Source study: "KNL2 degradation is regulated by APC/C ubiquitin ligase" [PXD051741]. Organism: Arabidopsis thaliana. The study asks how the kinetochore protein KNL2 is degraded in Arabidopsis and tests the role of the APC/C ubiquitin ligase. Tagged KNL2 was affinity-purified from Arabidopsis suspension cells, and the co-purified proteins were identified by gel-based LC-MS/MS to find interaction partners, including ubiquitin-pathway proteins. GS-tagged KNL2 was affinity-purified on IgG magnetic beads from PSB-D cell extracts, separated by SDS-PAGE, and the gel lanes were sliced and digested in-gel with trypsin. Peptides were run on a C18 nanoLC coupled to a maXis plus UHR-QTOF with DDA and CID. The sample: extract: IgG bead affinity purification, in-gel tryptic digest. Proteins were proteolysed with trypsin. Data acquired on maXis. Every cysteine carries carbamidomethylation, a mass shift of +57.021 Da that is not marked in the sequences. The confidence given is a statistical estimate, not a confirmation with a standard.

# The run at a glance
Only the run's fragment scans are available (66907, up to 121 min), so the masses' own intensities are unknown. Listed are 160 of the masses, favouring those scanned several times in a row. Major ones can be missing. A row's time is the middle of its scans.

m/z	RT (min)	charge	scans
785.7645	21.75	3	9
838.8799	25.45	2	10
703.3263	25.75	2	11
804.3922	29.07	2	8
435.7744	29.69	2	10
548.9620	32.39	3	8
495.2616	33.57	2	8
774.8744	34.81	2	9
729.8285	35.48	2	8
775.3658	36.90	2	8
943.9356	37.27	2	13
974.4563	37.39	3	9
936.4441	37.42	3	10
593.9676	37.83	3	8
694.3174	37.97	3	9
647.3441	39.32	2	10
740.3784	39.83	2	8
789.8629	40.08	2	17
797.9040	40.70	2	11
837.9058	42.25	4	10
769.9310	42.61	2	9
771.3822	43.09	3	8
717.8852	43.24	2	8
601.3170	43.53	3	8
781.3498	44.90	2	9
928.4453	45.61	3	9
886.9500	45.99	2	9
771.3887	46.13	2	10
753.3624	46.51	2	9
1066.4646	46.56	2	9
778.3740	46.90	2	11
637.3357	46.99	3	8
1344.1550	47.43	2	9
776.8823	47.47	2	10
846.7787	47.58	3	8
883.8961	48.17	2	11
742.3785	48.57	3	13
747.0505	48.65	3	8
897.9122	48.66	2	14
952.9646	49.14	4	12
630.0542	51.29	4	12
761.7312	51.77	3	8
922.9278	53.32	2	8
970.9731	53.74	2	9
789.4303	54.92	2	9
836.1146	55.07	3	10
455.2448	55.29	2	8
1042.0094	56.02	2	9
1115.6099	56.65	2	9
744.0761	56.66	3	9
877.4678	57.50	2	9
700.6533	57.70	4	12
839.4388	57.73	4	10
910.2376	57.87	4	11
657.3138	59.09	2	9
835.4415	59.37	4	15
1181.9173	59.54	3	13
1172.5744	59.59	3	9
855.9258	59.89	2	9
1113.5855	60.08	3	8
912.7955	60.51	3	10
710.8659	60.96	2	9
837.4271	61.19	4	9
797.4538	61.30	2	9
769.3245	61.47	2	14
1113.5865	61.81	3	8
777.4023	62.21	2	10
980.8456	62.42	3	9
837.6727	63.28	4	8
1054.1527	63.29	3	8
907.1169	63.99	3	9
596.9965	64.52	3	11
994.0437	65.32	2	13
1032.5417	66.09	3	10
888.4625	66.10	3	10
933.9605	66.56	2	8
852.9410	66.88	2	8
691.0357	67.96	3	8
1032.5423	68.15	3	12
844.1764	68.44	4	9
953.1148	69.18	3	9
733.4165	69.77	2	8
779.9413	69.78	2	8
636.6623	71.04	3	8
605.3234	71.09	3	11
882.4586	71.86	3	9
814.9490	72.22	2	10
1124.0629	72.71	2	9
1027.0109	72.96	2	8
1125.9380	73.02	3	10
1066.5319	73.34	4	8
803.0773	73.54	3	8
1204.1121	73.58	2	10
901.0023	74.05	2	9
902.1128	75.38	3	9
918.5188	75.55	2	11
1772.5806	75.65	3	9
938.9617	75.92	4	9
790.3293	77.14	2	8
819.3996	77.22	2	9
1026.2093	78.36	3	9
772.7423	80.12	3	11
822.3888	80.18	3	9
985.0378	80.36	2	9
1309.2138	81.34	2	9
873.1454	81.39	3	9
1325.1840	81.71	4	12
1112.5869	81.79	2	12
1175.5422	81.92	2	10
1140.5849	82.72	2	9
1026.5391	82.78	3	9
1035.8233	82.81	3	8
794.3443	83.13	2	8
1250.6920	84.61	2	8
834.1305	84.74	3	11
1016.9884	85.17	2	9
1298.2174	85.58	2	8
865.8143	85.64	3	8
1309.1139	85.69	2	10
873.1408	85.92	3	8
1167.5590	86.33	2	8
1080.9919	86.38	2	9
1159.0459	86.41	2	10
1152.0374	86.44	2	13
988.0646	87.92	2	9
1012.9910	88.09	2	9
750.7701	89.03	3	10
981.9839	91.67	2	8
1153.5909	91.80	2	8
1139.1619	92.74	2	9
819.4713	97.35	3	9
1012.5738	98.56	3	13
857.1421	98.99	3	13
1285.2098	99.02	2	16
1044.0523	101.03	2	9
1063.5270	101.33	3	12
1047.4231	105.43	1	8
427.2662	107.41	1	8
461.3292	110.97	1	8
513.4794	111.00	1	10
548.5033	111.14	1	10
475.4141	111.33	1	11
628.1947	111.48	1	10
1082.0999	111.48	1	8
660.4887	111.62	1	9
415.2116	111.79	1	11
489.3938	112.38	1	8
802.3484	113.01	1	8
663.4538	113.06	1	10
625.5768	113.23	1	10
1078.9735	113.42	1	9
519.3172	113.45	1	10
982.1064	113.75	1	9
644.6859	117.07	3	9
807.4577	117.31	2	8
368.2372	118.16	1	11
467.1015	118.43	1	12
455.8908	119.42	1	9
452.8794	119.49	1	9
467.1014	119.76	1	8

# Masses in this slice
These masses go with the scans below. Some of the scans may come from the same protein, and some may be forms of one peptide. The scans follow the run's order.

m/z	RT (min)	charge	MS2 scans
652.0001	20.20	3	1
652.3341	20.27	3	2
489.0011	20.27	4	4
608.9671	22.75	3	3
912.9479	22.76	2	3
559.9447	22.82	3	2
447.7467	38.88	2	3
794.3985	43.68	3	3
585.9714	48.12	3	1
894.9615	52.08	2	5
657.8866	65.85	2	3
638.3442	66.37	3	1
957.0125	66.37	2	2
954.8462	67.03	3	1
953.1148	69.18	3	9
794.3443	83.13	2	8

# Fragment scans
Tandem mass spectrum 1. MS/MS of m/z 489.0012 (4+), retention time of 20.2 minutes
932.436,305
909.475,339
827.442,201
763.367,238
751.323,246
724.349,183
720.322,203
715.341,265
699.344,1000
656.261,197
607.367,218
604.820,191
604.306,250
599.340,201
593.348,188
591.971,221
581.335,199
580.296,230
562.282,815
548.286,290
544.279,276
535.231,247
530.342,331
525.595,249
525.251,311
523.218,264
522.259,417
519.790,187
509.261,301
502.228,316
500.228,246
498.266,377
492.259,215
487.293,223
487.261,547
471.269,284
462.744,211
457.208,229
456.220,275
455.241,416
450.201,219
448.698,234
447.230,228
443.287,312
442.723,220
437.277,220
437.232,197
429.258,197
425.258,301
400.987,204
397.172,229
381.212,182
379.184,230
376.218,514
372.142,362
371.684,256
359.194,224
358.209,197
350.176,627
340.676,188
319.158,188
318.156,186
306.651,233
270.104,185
Best match: KFNEHTSSLPIHGEASAK 0.90
Source protein: DNA polymerase epsilon subunit B (DPB2, Q500V9)
Peak identities: 699.344 [y7] | 562.282 [y6] | 350.176 [y7 2+] | 376.218 [y4] | 455.241 [y9 2+] | 909.475 [y9] | 502.228 [b4-NH3] | 544.279 [y6-H2O] | 379.184 [b6 2+] | 457.208 [b8-H2O 2+] | 359.194 [y4-NH3] | 358.209 [y4-H2O]

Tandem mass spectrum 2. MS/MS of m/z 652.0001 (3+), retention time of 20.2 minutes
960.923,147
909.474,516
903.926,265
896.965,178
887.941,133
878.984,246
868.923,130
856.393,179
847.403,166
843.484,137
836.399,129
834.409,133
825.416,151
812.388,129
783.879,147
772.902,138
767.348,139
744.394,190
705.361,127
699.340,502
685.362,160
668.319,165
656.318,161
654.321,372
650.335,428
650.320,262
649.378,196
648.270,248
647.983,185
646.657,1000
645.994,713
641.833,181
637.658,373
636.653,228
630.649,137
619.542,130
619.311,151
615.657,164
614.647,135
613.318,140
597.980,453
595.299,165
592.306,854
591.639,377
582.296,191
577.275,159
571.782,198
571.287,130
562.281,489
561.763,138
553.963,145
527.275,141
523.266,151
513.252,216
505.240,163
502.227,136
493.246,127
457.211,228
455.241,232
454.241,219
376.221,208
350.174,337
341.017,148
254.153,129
Best match: KFNEHTSSLPIHGEASAK selected as M+1 0.85
Source protein: DNA polymerase epsilon subunit B (DPB2, Q500V9)
Peak identities: 645.994 [precursor-NH3 3+] | 909.474 [y9] | 699.340 [y7] | 562.281 [y6] | 350.174 [y7 2+] | 903.926 [b17 2+] | 455.241 [y9 2+] | 457.211 [b8-H2O 2+] | 376.221 [y4] | 656.318 [b5] | 619.311 [b11-NH3 2+] | 502.227 [b4-NH3] | 571.287 [b10 2+]

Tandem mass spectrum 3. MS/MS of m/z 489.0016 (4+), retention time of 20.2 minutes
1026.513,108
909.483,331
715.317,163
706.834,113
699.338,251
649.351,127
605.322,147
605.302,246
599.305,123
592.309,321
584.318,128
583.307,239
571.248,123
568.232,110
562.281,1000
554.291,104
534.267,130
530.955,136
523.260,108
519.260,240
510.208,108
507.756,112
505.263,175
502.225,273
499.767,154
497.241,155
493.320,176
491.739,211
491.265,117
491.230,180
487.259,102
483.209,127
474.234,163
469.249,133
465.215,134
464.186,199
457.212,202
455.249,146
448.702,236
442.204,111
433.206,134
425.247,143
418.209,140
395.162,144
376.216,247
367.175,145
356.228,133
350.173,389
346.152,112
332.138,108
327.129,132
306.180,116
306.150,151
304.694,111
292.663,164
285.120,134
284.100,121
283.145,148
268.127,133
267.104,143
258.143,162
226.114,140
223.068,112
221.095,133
Same precursor as scan 1 and at about the same time. Shared peaks include scan 1's y4, y6, y7, y7 2+, y9 and y9 2+.
Best match: KFNEHTSSLPIHGEASAK 0.90
Source protein: DNA polymerase epsilon subunit B (DPB2, Q500V9)
Peak identities: 562.281 [y6] | 350.173 [y7 2+] | 909.483 [y9] | 502.225 [b4-NH3] | 699.338 [y7] | 376.216 [y4] | 605.302 [int. PIHGEA] | 519.260 [b4] | 457.212 [b8-H2O 2+] | 505.263 [y5] | 455.249 [y9 2+] | 534.267 [int. PIHGE] | 649.351 [y13 2+] | 491.265 [a4] | 1026.513 [b9-H2O] | 487.259 [y5-H2O]

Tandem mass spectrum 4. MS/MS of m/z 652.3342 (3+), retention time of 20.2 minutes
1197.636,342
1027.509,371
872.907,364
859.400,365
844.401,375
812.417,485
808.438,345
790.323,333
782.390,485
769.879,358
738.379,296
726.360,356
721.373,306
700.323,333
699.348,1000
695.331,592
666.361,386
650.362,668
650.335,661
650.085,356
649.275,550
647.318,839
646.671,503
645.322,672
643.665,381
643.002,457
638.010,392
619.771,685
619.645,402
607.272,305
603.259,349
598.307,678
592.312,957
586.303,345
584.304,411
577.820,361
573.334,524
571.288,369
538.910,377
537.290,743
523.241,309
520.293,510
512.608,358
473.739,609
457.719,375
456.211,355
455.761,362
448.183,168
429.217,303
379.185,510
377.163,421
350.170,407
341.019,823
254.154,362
Best match: KFNEHTSSLPIHGEASAK selected as M+2 0.35
Source protein: DNA polymerase epsilon subunit B (DPB2, Q500V9), if the peptide is right
Peak identities: 699.348 [y7] | 379.185 [b6 2+] | 782.390 [y15 2+] | 812.417 [y8] | 350.170 [y7 2+] | 844.401 [b7] | 571.288 [b10 2+]

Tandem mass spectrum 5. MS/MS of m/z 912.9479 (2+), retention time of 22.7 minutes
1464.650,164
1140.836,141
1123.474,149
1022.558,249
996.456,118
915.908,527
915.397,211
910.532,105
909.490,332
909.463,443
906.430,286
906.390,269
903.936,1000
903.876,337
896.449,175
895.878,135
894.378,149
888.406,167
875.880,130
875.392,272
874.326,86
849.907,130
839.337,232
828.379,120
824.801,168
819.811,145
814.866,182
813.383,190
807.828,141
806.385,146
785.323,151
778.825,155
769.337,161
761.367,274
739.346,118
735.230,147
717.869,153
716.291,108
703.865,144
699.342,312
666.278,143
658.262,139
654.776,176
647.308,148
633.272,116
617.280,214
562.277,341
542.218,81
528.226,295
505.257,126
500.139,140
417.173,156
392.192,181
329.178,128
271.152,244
Relative to scan 1, the neutral mass is about 128.09 Da lighter. Recurring here: that scan's y6, y7 and y9.
Best match: FNEHTSSLPIHGEASAK 0.99
Source protein: DNA polymerase epsilon subunit B (DPB2, Q500V9)
Peak identities: 903.936 [precursor-H2O 2+] | 562.277 [y6] | 909.490 [y9] | 699.342 [y7] | 528.226 [b4] | 1022.558 [y10] | 717.869 [y14 2+] | 785.323 [b7-H2O] | 505.257 [y5] | 996.456 [b9-NH3] | 716.291 [b6]

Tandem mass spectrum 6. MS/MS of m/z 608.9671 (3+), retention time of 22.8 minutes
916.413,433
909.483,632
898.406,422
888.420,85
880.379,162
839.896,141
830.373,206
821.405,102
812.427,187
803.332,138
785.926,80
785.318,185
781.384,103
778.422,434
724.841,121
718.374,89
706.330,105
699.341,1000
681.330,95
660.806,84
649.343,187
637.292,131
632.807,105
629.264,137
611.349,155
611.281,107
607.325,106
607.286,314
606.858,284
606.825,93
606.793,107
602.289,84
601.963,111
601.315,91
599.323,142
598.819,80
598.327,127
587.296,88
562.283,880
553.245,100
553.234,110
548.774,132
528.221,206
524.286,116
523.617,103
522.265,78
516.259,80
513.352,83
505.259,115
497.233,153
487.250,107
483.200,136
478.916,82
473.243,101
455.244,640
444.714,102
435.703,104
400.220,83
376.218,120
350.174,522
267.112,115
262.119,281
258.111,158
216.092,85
The same neutral mass as scan 5, in a different charge state and at about the same time. The peaks in common include scan 5's b4, y5, y6, y7 and y9.
Best match: FNEHTSSLPIHGEASAK 0.99
Source protein: DNA polymerase epsilon subunit B (DPB2, Q500V9)
Peak identities: 699.341 [y7] | 562.283 [y6] | 455.244 [y9 2+] | 909.483 [y9] | 350.174 [y7 2+] | 916.413 [b8] | 898.406 [b8-H2O] | 262.119 [b2] | 528.221 [b4] | 649.343 [y13 2+] | 812.427 [y8] | 785.318 [b7-H2O] | 258.111 [int. GEA] | 839.896 [b16 2+] | 803.332 [b7] | 629.264 [b5] | 376.218 [y4] | 505.259 [y5] | 267.112 [int. EH] | 487.250 [y5-H2O] | 681.330 [y7-H2O] | 888.420 [a8] | 478.916 [y14 3+] | 598.819 [y12 2+]

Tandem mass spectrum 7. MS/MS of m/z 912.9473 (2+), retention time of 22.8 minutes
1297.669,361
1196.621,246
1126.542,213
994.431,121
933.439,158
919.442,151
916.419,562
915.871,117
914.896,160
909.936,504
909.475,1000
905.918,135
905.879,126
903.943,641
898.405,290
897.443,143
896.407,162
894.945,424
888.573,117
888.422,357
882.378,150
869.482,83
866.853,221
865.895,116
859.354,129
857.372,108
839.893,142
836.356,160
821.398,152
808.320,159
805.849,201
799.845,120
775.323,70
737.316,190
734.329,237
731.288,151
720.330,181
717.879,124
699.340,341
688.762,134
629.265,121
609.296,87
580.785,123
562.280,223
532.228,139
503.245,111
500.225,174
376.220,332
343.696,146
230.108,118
Same neutral mass as scan 6, at another charge and at about the same time. Shared peaks include scan 6's b5, b8, b16 2+, y4, y6, y7 and y9.
Best match: FNEHTSSLPIHGEASAK 0.99
Source protein: DNA polymerase epsilon subunit B (DPB2, Q500V9)
Peak identities: 909.475 [y9] | 903.943 [precursor-H2O 2+] | 916.419 [b8] | 1297.669 [y13] | 888.422 [a8] | 699.340 [y7] | 376.220 [y4] | 898.405 [b8-H2O] | 1196.621 [y12] | 562.280 [y6] | 1126.542 [b10] | 839.893 [b16 2+] | 629.265 [b5]

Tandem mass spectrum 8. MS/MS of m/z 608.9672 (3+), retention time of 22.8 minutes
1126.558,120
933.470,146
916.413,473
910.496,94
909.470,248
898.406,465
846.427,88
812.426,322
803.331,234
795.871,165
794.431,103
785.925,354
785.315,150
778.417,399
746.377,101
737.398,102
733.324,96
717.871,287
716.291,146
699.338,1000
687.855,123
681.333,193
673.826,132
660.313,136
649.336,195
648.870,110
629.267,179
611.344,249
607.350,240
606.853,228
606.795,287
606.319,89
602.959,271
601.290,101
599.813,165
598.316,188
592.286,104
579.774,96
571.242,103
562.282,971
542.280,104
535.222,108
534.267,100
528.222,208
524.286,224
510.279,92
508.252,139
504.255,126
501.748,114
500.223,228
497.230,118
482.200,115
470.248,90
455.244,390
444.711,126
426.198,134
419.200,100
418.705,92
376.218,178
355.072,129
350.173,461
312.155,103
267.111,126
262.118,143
Same neutral mass as scan 7, in a different charge state and at about the same time. Shared peaks include that scan's b5, b8, b10, y4, y6, y7 and y9.
Best match: FNEHTSSLPIHGEASAK 0.99
Source protein: DNA polymerase epsilon subunit B (DPB2, Q500V9)
Peak identities: 699.338 [y7] | 562.282 [y6] | 916.413 [b8] | 898.406 [b8-H2O] | 350.173 [y7 2+] | 455.244 [y9 2+] | 812.426 [y8] | 717.871 [y14 2+] | 602.959 [precursor-H2O 3+] | 909.470 [y9] | 803.331 [b7] | 500.223 [a4] | 528.222 [b4] | 649.336 [y13 2+] | 681.333 [y7-H2O] | 629.267 [b5] | 376.218 [y4] | 795.871 [b15-NH3 2+] | 785.315 [b7-H2O] | 716.291 [b6] | 262.118 [b2] | 1126.558 [b10] | 482.200 [int. NEHT] | 534.267 [int. PIHGE]

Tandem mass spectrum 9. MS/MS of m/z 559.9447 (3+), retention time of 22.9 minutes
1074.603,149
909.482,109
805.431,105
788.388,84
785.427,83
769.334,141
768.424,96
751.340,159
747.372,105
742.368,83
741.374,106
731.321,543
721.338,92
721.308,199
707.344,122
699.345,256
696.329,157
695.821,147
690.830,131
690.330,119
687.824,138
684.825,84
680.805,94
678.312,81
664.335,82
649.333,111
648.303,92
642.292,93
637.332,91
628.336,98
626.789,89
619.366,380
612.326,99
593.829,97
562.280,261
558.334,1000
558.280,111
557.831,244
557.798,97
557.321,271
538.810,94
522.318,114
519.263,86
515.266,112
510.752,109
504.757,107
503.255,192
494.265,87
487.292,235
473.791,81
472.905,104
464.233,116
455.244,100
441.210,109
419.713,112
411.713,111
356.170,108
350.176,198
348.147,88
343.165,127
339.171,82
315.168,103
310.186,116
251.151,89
Against scan 6, this peptide measures about 147.07 Da lighter. Recurring here: scan 6's y6, y7, y7 2+, y9 and y9 2+.
Best match: NEHTSSLPIHGEASAK 0.80
Source protein: DNA polymerase epsilon subunit B (DPB2, Q500V9), if the peptide is right
Peak identities: 562.280 [y6] | 699.345 [y7] | 350.176 [y7 2+] | 751.340 [b7-H2O] | 909.482 [y9] | 455.244 [y9 2+]

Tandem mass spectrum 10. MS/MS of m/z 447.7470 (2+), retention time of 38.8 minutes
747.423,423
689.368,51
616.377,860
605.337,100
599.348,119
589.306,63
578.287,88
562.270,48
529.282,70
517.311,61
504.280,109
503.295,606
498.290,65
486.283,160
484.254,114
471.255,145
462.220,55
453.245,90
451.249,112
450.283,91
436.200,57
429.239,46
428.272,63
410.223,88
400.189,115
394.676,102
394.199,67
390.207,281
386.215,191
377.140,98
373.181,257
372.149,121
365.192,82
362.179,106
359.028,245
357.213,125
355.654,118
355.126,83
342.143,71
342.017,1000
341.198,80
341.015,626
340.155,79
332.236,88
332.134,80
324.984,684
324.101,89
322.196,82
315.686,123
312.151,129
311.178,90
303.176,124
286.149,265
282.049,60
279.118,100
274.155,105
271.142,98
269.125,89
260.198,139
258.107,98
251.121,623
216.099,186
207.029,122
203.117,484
Best match: FMLLSQR 0.99
Source protein: DNA polymerase epsilon subunit B (DPB2, Q500V9)
Peak identities: 616.377 [y5] | 251.121 [a2] | 503.295 [y4] | 747.423 [y6] | 390.207 [y3] | 286.149 [y2-NH3] | 373.181 [y3-NH3] | 303.176 [y2] | 599.348 [y5-NH3] | 279.118 [b2]

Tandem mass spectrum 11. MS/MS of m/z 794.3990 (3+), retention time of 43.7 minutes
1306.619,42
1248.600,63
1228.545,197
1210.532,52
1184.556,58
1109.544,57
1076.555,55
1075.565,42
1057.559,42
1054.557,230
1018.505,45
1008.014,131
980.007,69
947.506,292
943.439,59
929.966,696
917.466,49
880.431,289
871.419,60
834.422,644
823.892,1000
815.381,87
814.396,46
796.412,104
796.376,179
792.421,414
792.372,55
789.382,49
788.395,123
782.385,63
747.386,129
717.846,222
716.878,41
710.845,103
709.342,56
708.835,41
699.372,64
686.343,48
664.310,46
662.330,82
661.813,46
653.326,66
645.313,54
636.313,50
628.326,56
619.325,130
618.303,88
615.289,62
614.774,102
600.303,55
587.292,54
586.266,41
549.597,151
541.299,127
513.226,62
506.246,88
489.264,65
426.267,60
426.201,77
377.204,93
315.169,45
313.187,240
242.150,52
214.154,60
Best match: QLLLHPESDDSAQLSQIETEK 0.90
Source protein: Pyrophosphate--fructose 6-phosphate 1-phosphotransferase subunit alpha 1 (PFP-ALPHA1, Q9SYP2) (or a close relative)
Peak identities: 929.966 [b17-NH3 2+] | 834.422 [y7] | 947.506 [y8] | 313.187 [int. AQL] | 717.846 [b13 2+] | 619.325 [y5] | 747.386 [y6] | 788.395 [precursor-H2O 3+] | 377.204 [y3] | 618.303 [b11 2+] | 506.246 [y4] | 214.154 [a2] | 242.150 [b2] | 1075.565 [y9] | 1306.619 [b12] | 1057.559 [y9-H2O]

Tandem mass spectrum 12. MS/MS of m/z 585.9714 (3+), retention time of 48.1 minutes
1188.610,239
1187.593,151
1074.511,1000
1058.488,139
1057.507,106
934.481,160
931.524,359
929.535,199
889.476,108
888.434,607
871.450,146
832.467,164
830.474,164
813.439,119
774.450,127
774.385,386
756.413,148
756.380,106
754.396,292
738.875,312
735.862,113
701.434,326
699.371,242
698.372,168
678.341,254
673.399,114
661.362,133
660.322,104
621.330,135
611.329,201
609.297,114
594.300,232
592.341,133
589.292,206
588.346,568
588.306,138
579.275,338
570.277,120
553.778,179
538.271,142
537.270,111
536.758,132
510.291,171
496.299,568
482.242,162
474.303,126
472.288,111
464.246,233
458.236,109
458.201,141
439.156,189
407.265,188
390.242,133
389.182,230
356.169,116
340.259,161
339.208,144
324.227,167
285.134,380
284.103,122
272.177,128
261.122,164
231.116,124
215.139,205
Best match: MVQPIIWNYDHALR 0.99
Source protein: DNA polymerase epsilon subunit B (DPB2, Q500V9)
Peak identities: 1074.511 [y8] | 888.434 [y7] | 496.299 [y4] | 774.385 [y6] | 754.396 [y12-H2O 2+] | 699.371 [y11 2+] | 594.300 [y9 2+] | 611.329 [y5] | 324.227 [int. PII] | 1187.593 [y9] | 231.116 [b2] | 756.380 [y6-H2O]

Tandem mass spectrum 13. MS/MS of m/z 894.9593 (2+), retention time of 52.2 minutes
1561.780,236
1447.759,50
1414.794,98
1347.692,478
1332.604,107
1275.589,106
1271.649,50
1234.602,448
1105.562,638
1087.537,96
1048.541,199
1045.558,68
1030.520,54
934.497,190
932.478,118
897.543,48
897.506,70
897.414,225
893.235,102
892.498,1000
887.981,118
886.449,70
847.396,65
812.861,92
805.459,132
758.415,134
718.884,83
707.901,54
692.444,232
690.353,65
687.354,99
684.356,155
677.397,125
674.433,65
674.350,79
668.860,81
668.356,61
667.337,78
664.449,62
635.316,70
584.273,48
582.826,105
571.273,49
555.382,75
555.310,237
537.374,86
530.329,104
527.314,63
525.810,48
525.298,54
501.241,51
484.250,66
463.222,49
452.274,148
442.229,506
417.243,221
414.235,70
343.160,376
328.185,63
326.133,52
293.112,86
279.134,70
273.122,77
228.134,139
Best match: unknown

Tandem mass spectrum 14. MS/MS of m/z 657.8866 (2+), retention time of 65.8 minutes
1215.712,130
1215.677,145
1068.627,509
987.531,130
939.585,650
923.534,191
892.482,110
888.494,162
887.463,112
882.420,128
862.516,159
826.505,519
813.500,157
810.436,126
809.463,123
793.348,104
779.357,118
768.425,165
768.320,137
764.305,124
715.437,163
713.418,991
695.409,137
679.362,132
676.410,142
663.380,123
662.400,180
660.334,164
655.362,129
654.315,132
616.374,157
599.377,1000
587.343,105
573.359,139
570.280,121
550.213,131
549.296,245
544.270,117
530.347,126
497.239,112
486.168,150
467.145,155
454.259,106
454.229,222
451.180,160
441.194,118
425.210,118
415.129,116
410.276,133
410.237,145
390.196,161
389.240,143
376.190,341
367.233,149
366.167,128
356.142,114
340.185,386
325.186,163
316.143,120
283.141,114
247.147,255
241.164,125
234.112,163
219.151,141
Best match: VFELLNPLELK 0.99
Source protein: Protein SEH1 (SEH1, Q93VR9)
Peak identities: 599.377 [y5] | 713.418 [y6] | 939.585 [y8] | 826.505 [y7] | 1068.627 [y9] | 340.185 [int. PLE] | 376.190 [b3] | 247.147 [b2] | 454.229 [int. NPLE] | 325.186 [int. LNP] | 389.240 [y3] | 219.151 [a2] | 695.409 [y6-H2O] | 1215.712 [y10] | 809.463 [y7-NH3]

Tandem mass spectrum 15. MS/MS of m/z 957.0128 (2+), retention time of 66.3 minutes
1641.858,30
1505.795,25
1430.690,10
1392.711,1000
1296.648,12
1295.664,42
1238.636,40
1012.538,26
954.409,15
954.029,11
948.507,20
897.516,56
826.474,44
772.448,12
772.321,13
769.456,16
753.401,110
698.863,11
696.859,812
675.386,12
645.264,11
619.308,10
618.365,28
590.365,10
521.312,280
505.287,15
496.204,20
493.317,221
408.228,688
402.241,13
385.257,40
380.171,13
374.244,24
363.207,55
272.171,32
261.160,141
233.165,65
Best match: FLFIPGPEDAGPSTVLPR 0.99
Source protein: DNA polymerase epsilon subunit B (DPB2, Q500V9)
Peak identities: 1392.711 [y14] | 696.859 [y14 2+] | 408.228 [b3] | 521.312 [b4] | 493.317 [a4] | 261.160 [b2] | 753.401 [y15 2+] | 233.165 [a2] | 897.516 [y9] | 826.474 [y8] | 1295.664 [y13] | 385.257 [y3] | 1238.636 [y12] | 272.171 [y2] | 1641.858 [b16] | 618.365 [b5] | 1012.538 [y10] | 1505.795 [y15] | 374.244 [int. LFI] | 948.507 [precursor-NH3 2+] | 496.204 [int. PGPED] | 769.456 [y7] | 675.386 [b6]

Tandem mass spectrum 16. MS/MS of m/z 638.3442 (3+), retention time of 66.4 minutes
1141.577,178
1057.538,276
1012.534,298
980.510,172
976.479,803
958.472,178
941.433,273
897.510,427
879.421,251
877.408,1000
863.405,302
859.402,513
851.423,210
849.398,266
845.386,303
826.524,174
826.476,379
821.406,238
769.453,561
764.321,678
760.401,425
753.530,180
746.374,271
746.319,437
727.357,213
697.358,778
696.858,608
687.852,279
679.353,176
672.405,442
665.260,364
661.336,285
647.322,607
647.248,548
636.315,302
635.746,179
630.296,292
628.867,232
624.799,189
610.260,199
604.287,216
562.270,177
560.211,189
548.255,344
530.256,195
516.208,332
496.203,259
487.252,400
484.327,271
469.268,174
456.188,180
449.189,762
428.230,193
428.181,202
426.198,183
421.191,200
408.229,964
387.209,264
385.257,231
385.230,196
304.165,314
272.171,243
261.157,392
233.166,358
Same neutral mass as scan 15, in a different charge state and at about the same time. The peaks in common include that scan's b3, y2, y3, y7, y8, y9, y10 and y14 2+.
Best match: FLFIPGPEDAGPSTVLPR 0.99
Source protein: DNA polymerase epsilon subunit B (DPB2, Q500V9)
Peak identities: 408.229 [b3] | 697.358 [y14 2+ isotope] | 696.858 [y14 2+] | 769.453 [y7] | 672.405 [y6] | 897.510 [y9] | 261.157 [b2] | 826.476 [y8] | 233.166 [a2] | 1012.534 [y10] | 687.852 [y14-H2O 2+] | 484.327 [y4] | 496.203 [int. PGPED] | 272.171 [y2] | 385.257 [y3] | 385.230 [y7 2+] | 1141.577 [y11]

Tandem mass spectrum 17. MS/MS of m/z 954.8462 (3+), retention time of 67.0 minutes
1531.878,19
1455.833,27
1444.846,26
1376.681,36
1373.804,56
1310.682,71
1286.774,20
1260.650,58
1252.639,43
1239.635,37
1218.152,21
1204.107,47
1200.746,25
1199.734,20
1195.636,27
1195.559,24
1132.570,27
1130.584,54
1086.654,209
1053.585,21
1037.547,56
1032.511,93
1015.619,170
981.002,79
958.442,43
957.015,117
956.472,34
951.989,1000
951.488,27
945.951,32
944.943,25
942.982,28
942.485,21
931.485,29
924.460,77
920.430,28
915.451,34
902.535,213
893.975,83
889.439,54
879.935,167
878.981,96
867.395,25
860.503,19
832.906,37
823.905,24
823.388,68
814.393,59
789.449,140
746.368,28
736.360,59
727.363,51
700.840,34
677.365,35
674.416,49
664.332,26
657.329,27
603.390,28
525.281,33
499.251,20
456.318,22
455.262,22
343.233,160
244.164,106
Best match: LLGAHNAPEEPTTSASSLAIIDAFLVPK 0.99
Source protein: DNA polymerase epsilon subunit B (DPB2, Q500V9)
Peak identities: 902.535 [y8] | 1086.654 [y10] | 1015.619 [y9] | 879.935 [b18-H2O 2+] | 343.233 [y3] | 789.449 [y7] | 244.164 [y2] | 1032.511 [b10] | 981.002 [b20 2+] | 924.460 [b19 2+] | 823.388 [b17-H2O 2+] | 736.360 [b15-H2O 2+] | 1260.650 [b25 2+] | 1037.547 [b21 2+] | 1373.804 [y13] | 1130.584 [b23 2+] | 674.416 [y6] | 1204.107 [b24 2+] | 677.365 [b7] | 915.451 [b19-H2O 2+] | 700.840 [b14-H2O 2+] | 603.390 [y5] | 657.329 [b13-H2O 2+] | 1444.846 [y14] | 1200.746 [y11 isotope] | 456.318 [y4] | 1286.774 [y12] | 1199.734 [y11] | 1531.878 [y15]

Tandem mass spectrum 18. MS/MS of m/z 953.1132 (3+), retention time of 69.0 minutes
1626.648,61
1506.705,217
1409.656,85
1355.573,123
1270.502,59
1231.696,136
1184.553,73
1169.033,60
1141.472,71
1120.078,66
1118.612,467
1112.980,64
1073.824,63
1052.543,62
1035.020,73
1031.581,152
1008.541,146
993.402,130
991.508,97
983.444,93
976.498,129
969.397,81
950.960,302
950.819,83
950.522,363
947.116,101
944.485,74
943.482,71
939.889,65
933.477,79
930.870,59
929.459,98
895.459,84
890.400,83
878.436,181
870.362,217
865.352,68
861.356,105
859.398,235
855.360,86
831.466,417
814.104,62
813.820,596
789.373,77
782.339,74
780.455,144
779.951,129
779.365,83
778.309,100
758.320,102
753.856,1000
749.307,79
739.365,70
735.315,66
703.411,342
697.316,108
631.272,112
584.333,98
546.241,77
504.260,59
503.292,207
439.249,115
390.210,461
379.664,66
Best match: PAFDAEM[+15.9949]SQFENNEISSIQSLISQR 0.90
Source protein: DNA polymerase epsilon subunit B (DPB2, Q500V9)
Peak identities: 1118.612 [y10] | 390.210 [y3] | 831.466 [y7] | 703.411 [y6] | 503.292 [y4] | 1031.581 [y9] | 1231.696 [y11] | 993.402 [b9] | 631.272 [b6] | 947.116 [precursor-H2O 3+] | 778.309 [b7] | 865.352 [b8] | 1626.648 [b14]

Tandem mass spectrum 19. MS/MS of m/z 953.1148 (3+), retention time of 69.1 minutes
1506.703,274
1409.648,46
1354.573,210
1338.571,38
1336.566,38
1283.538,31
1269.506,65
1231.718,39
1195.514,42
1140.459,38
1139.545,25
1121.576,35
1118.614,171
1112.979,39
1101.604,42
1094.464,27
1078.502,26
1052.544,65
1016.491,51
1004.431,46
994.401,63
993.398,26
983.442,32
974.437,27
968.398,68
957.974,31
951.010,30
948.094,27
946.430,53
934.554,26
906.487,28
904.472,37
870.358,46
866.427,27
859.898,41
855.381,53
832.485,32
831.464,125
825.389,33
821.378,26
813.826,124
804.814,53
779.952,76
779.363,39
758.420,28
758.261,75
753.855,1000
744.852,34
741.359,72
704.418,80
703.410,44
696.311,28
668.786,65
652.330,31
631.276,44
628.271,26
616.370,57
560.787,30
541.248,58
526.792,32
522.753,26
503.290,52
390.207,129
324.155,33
The same precursor as scan 18 and at about the same time. Recurring here: that scan's b6, b9, y3, y4, y6, y7, y10 and y11.
Best match: PAFDAEM[+15.9949]SQFENNEISSIQSLISQR 0.90
Source protein: DNA polymerase epsilon subunit B (DPB2, Q500V9)
Peak identities: 1118.614 [y10] | 390.207 [y3] | 831.464 [y7] | 1269.506 [b11] | 616.370 [y5] | 503.290 [y4] | 703.410 [y6] | 631.276 [b6] | 1101.604 [y10-NH3] | 1231.718 [y11] | 1140.459 [b10] | 993.398 [b9]

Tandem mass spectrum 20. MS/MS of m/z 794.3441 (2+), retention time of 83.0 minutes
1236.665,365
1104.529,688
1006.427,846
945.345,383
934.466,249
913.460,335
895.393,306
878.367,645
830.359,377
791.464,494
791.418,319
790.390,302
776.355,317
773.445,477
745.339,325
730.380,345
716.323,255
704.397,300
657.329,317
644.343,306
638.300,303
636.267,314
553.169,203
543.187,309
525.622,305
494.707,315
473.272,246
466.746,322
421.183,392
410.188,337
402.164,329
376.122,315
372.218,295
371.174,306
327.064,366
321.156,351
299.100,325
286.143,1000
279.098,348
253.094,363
Best match: QSCYDINM[+15.9949]STQPK 0.35
Source protein: Serine carboxypeptidase S28 family protein (C24_LOCUS22908, A0A5S9Y6D0), if the peptide is right
Peak identities: 376.122 [b3] | 372.218 [y3] | 934.466 [y8] | 473.272 [y4]

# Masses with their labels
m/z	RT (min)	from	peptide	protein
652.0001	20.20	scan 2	KFNEHTSSLPIHGEASAK selected as M+1	DPB2
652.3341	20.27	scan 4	KFNEHTSSLPIHGEASAK selected as M+2 (only a guess)	DPB2, if the peptide is right
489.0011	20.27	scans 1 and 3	KFNEHTSSLPIHGEASAK	DPB2
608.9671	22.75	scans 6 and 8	FNEHTSSLPIHGEASAK	DPB2
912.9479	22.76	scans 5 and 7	FNEHTSSLPIHGEASAK	DPB2
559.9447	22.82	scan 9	NEHTSSLPIHGEASAK (uncertain)	DPB2, if the peptide is right
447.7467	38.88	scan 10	FMLLSQR	DPB2
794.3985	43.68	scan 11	QLLLHPESDDSAQLSQIETEK	PFP-ALPHA1 (or a close relative)
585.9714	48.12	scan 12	MVQPIIWNYDHALR	DPB2
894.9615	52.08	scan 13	unlabelled	-
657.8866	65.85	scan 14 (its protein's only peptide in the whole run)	VFELLNPLELK	SEH1 (rests on one peptide)
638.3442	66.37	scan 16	FLFIPGPEDAGPSTVLPR	DPB2
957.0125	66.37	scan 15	FLFIPGPEDAGPSTVLPR	DPB2
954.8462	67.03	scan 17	LLGAHNAPEEPTTSASSLAIIDAFLVPK	DPB2
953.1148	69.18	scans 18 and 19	PAFDAEM[+15.9949]SQFENNEISSIQSLISQR	DPB2
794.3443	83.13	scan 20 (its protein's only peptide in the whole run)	QSCYDINM[+15.9949]STQPK (only a guess)	Serine carboxypeptidase S28 family protein (A0A5S9Y6D0), if the peptide is right (rests on one peptide)

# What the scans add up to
- Scans 1, 2, 3, 5, 6, 7, 8, 10, 12, 15, 16, 17, 18 and 19: 7 peptides of DNA polymerase epsilon subunit B (DPB2, Q500V9). These scans cover residues 74-101, 110-127, 135-141, 151-175, 362-379 and 460-473 of its 526 residues. Scans 4 and 9 may belong here too.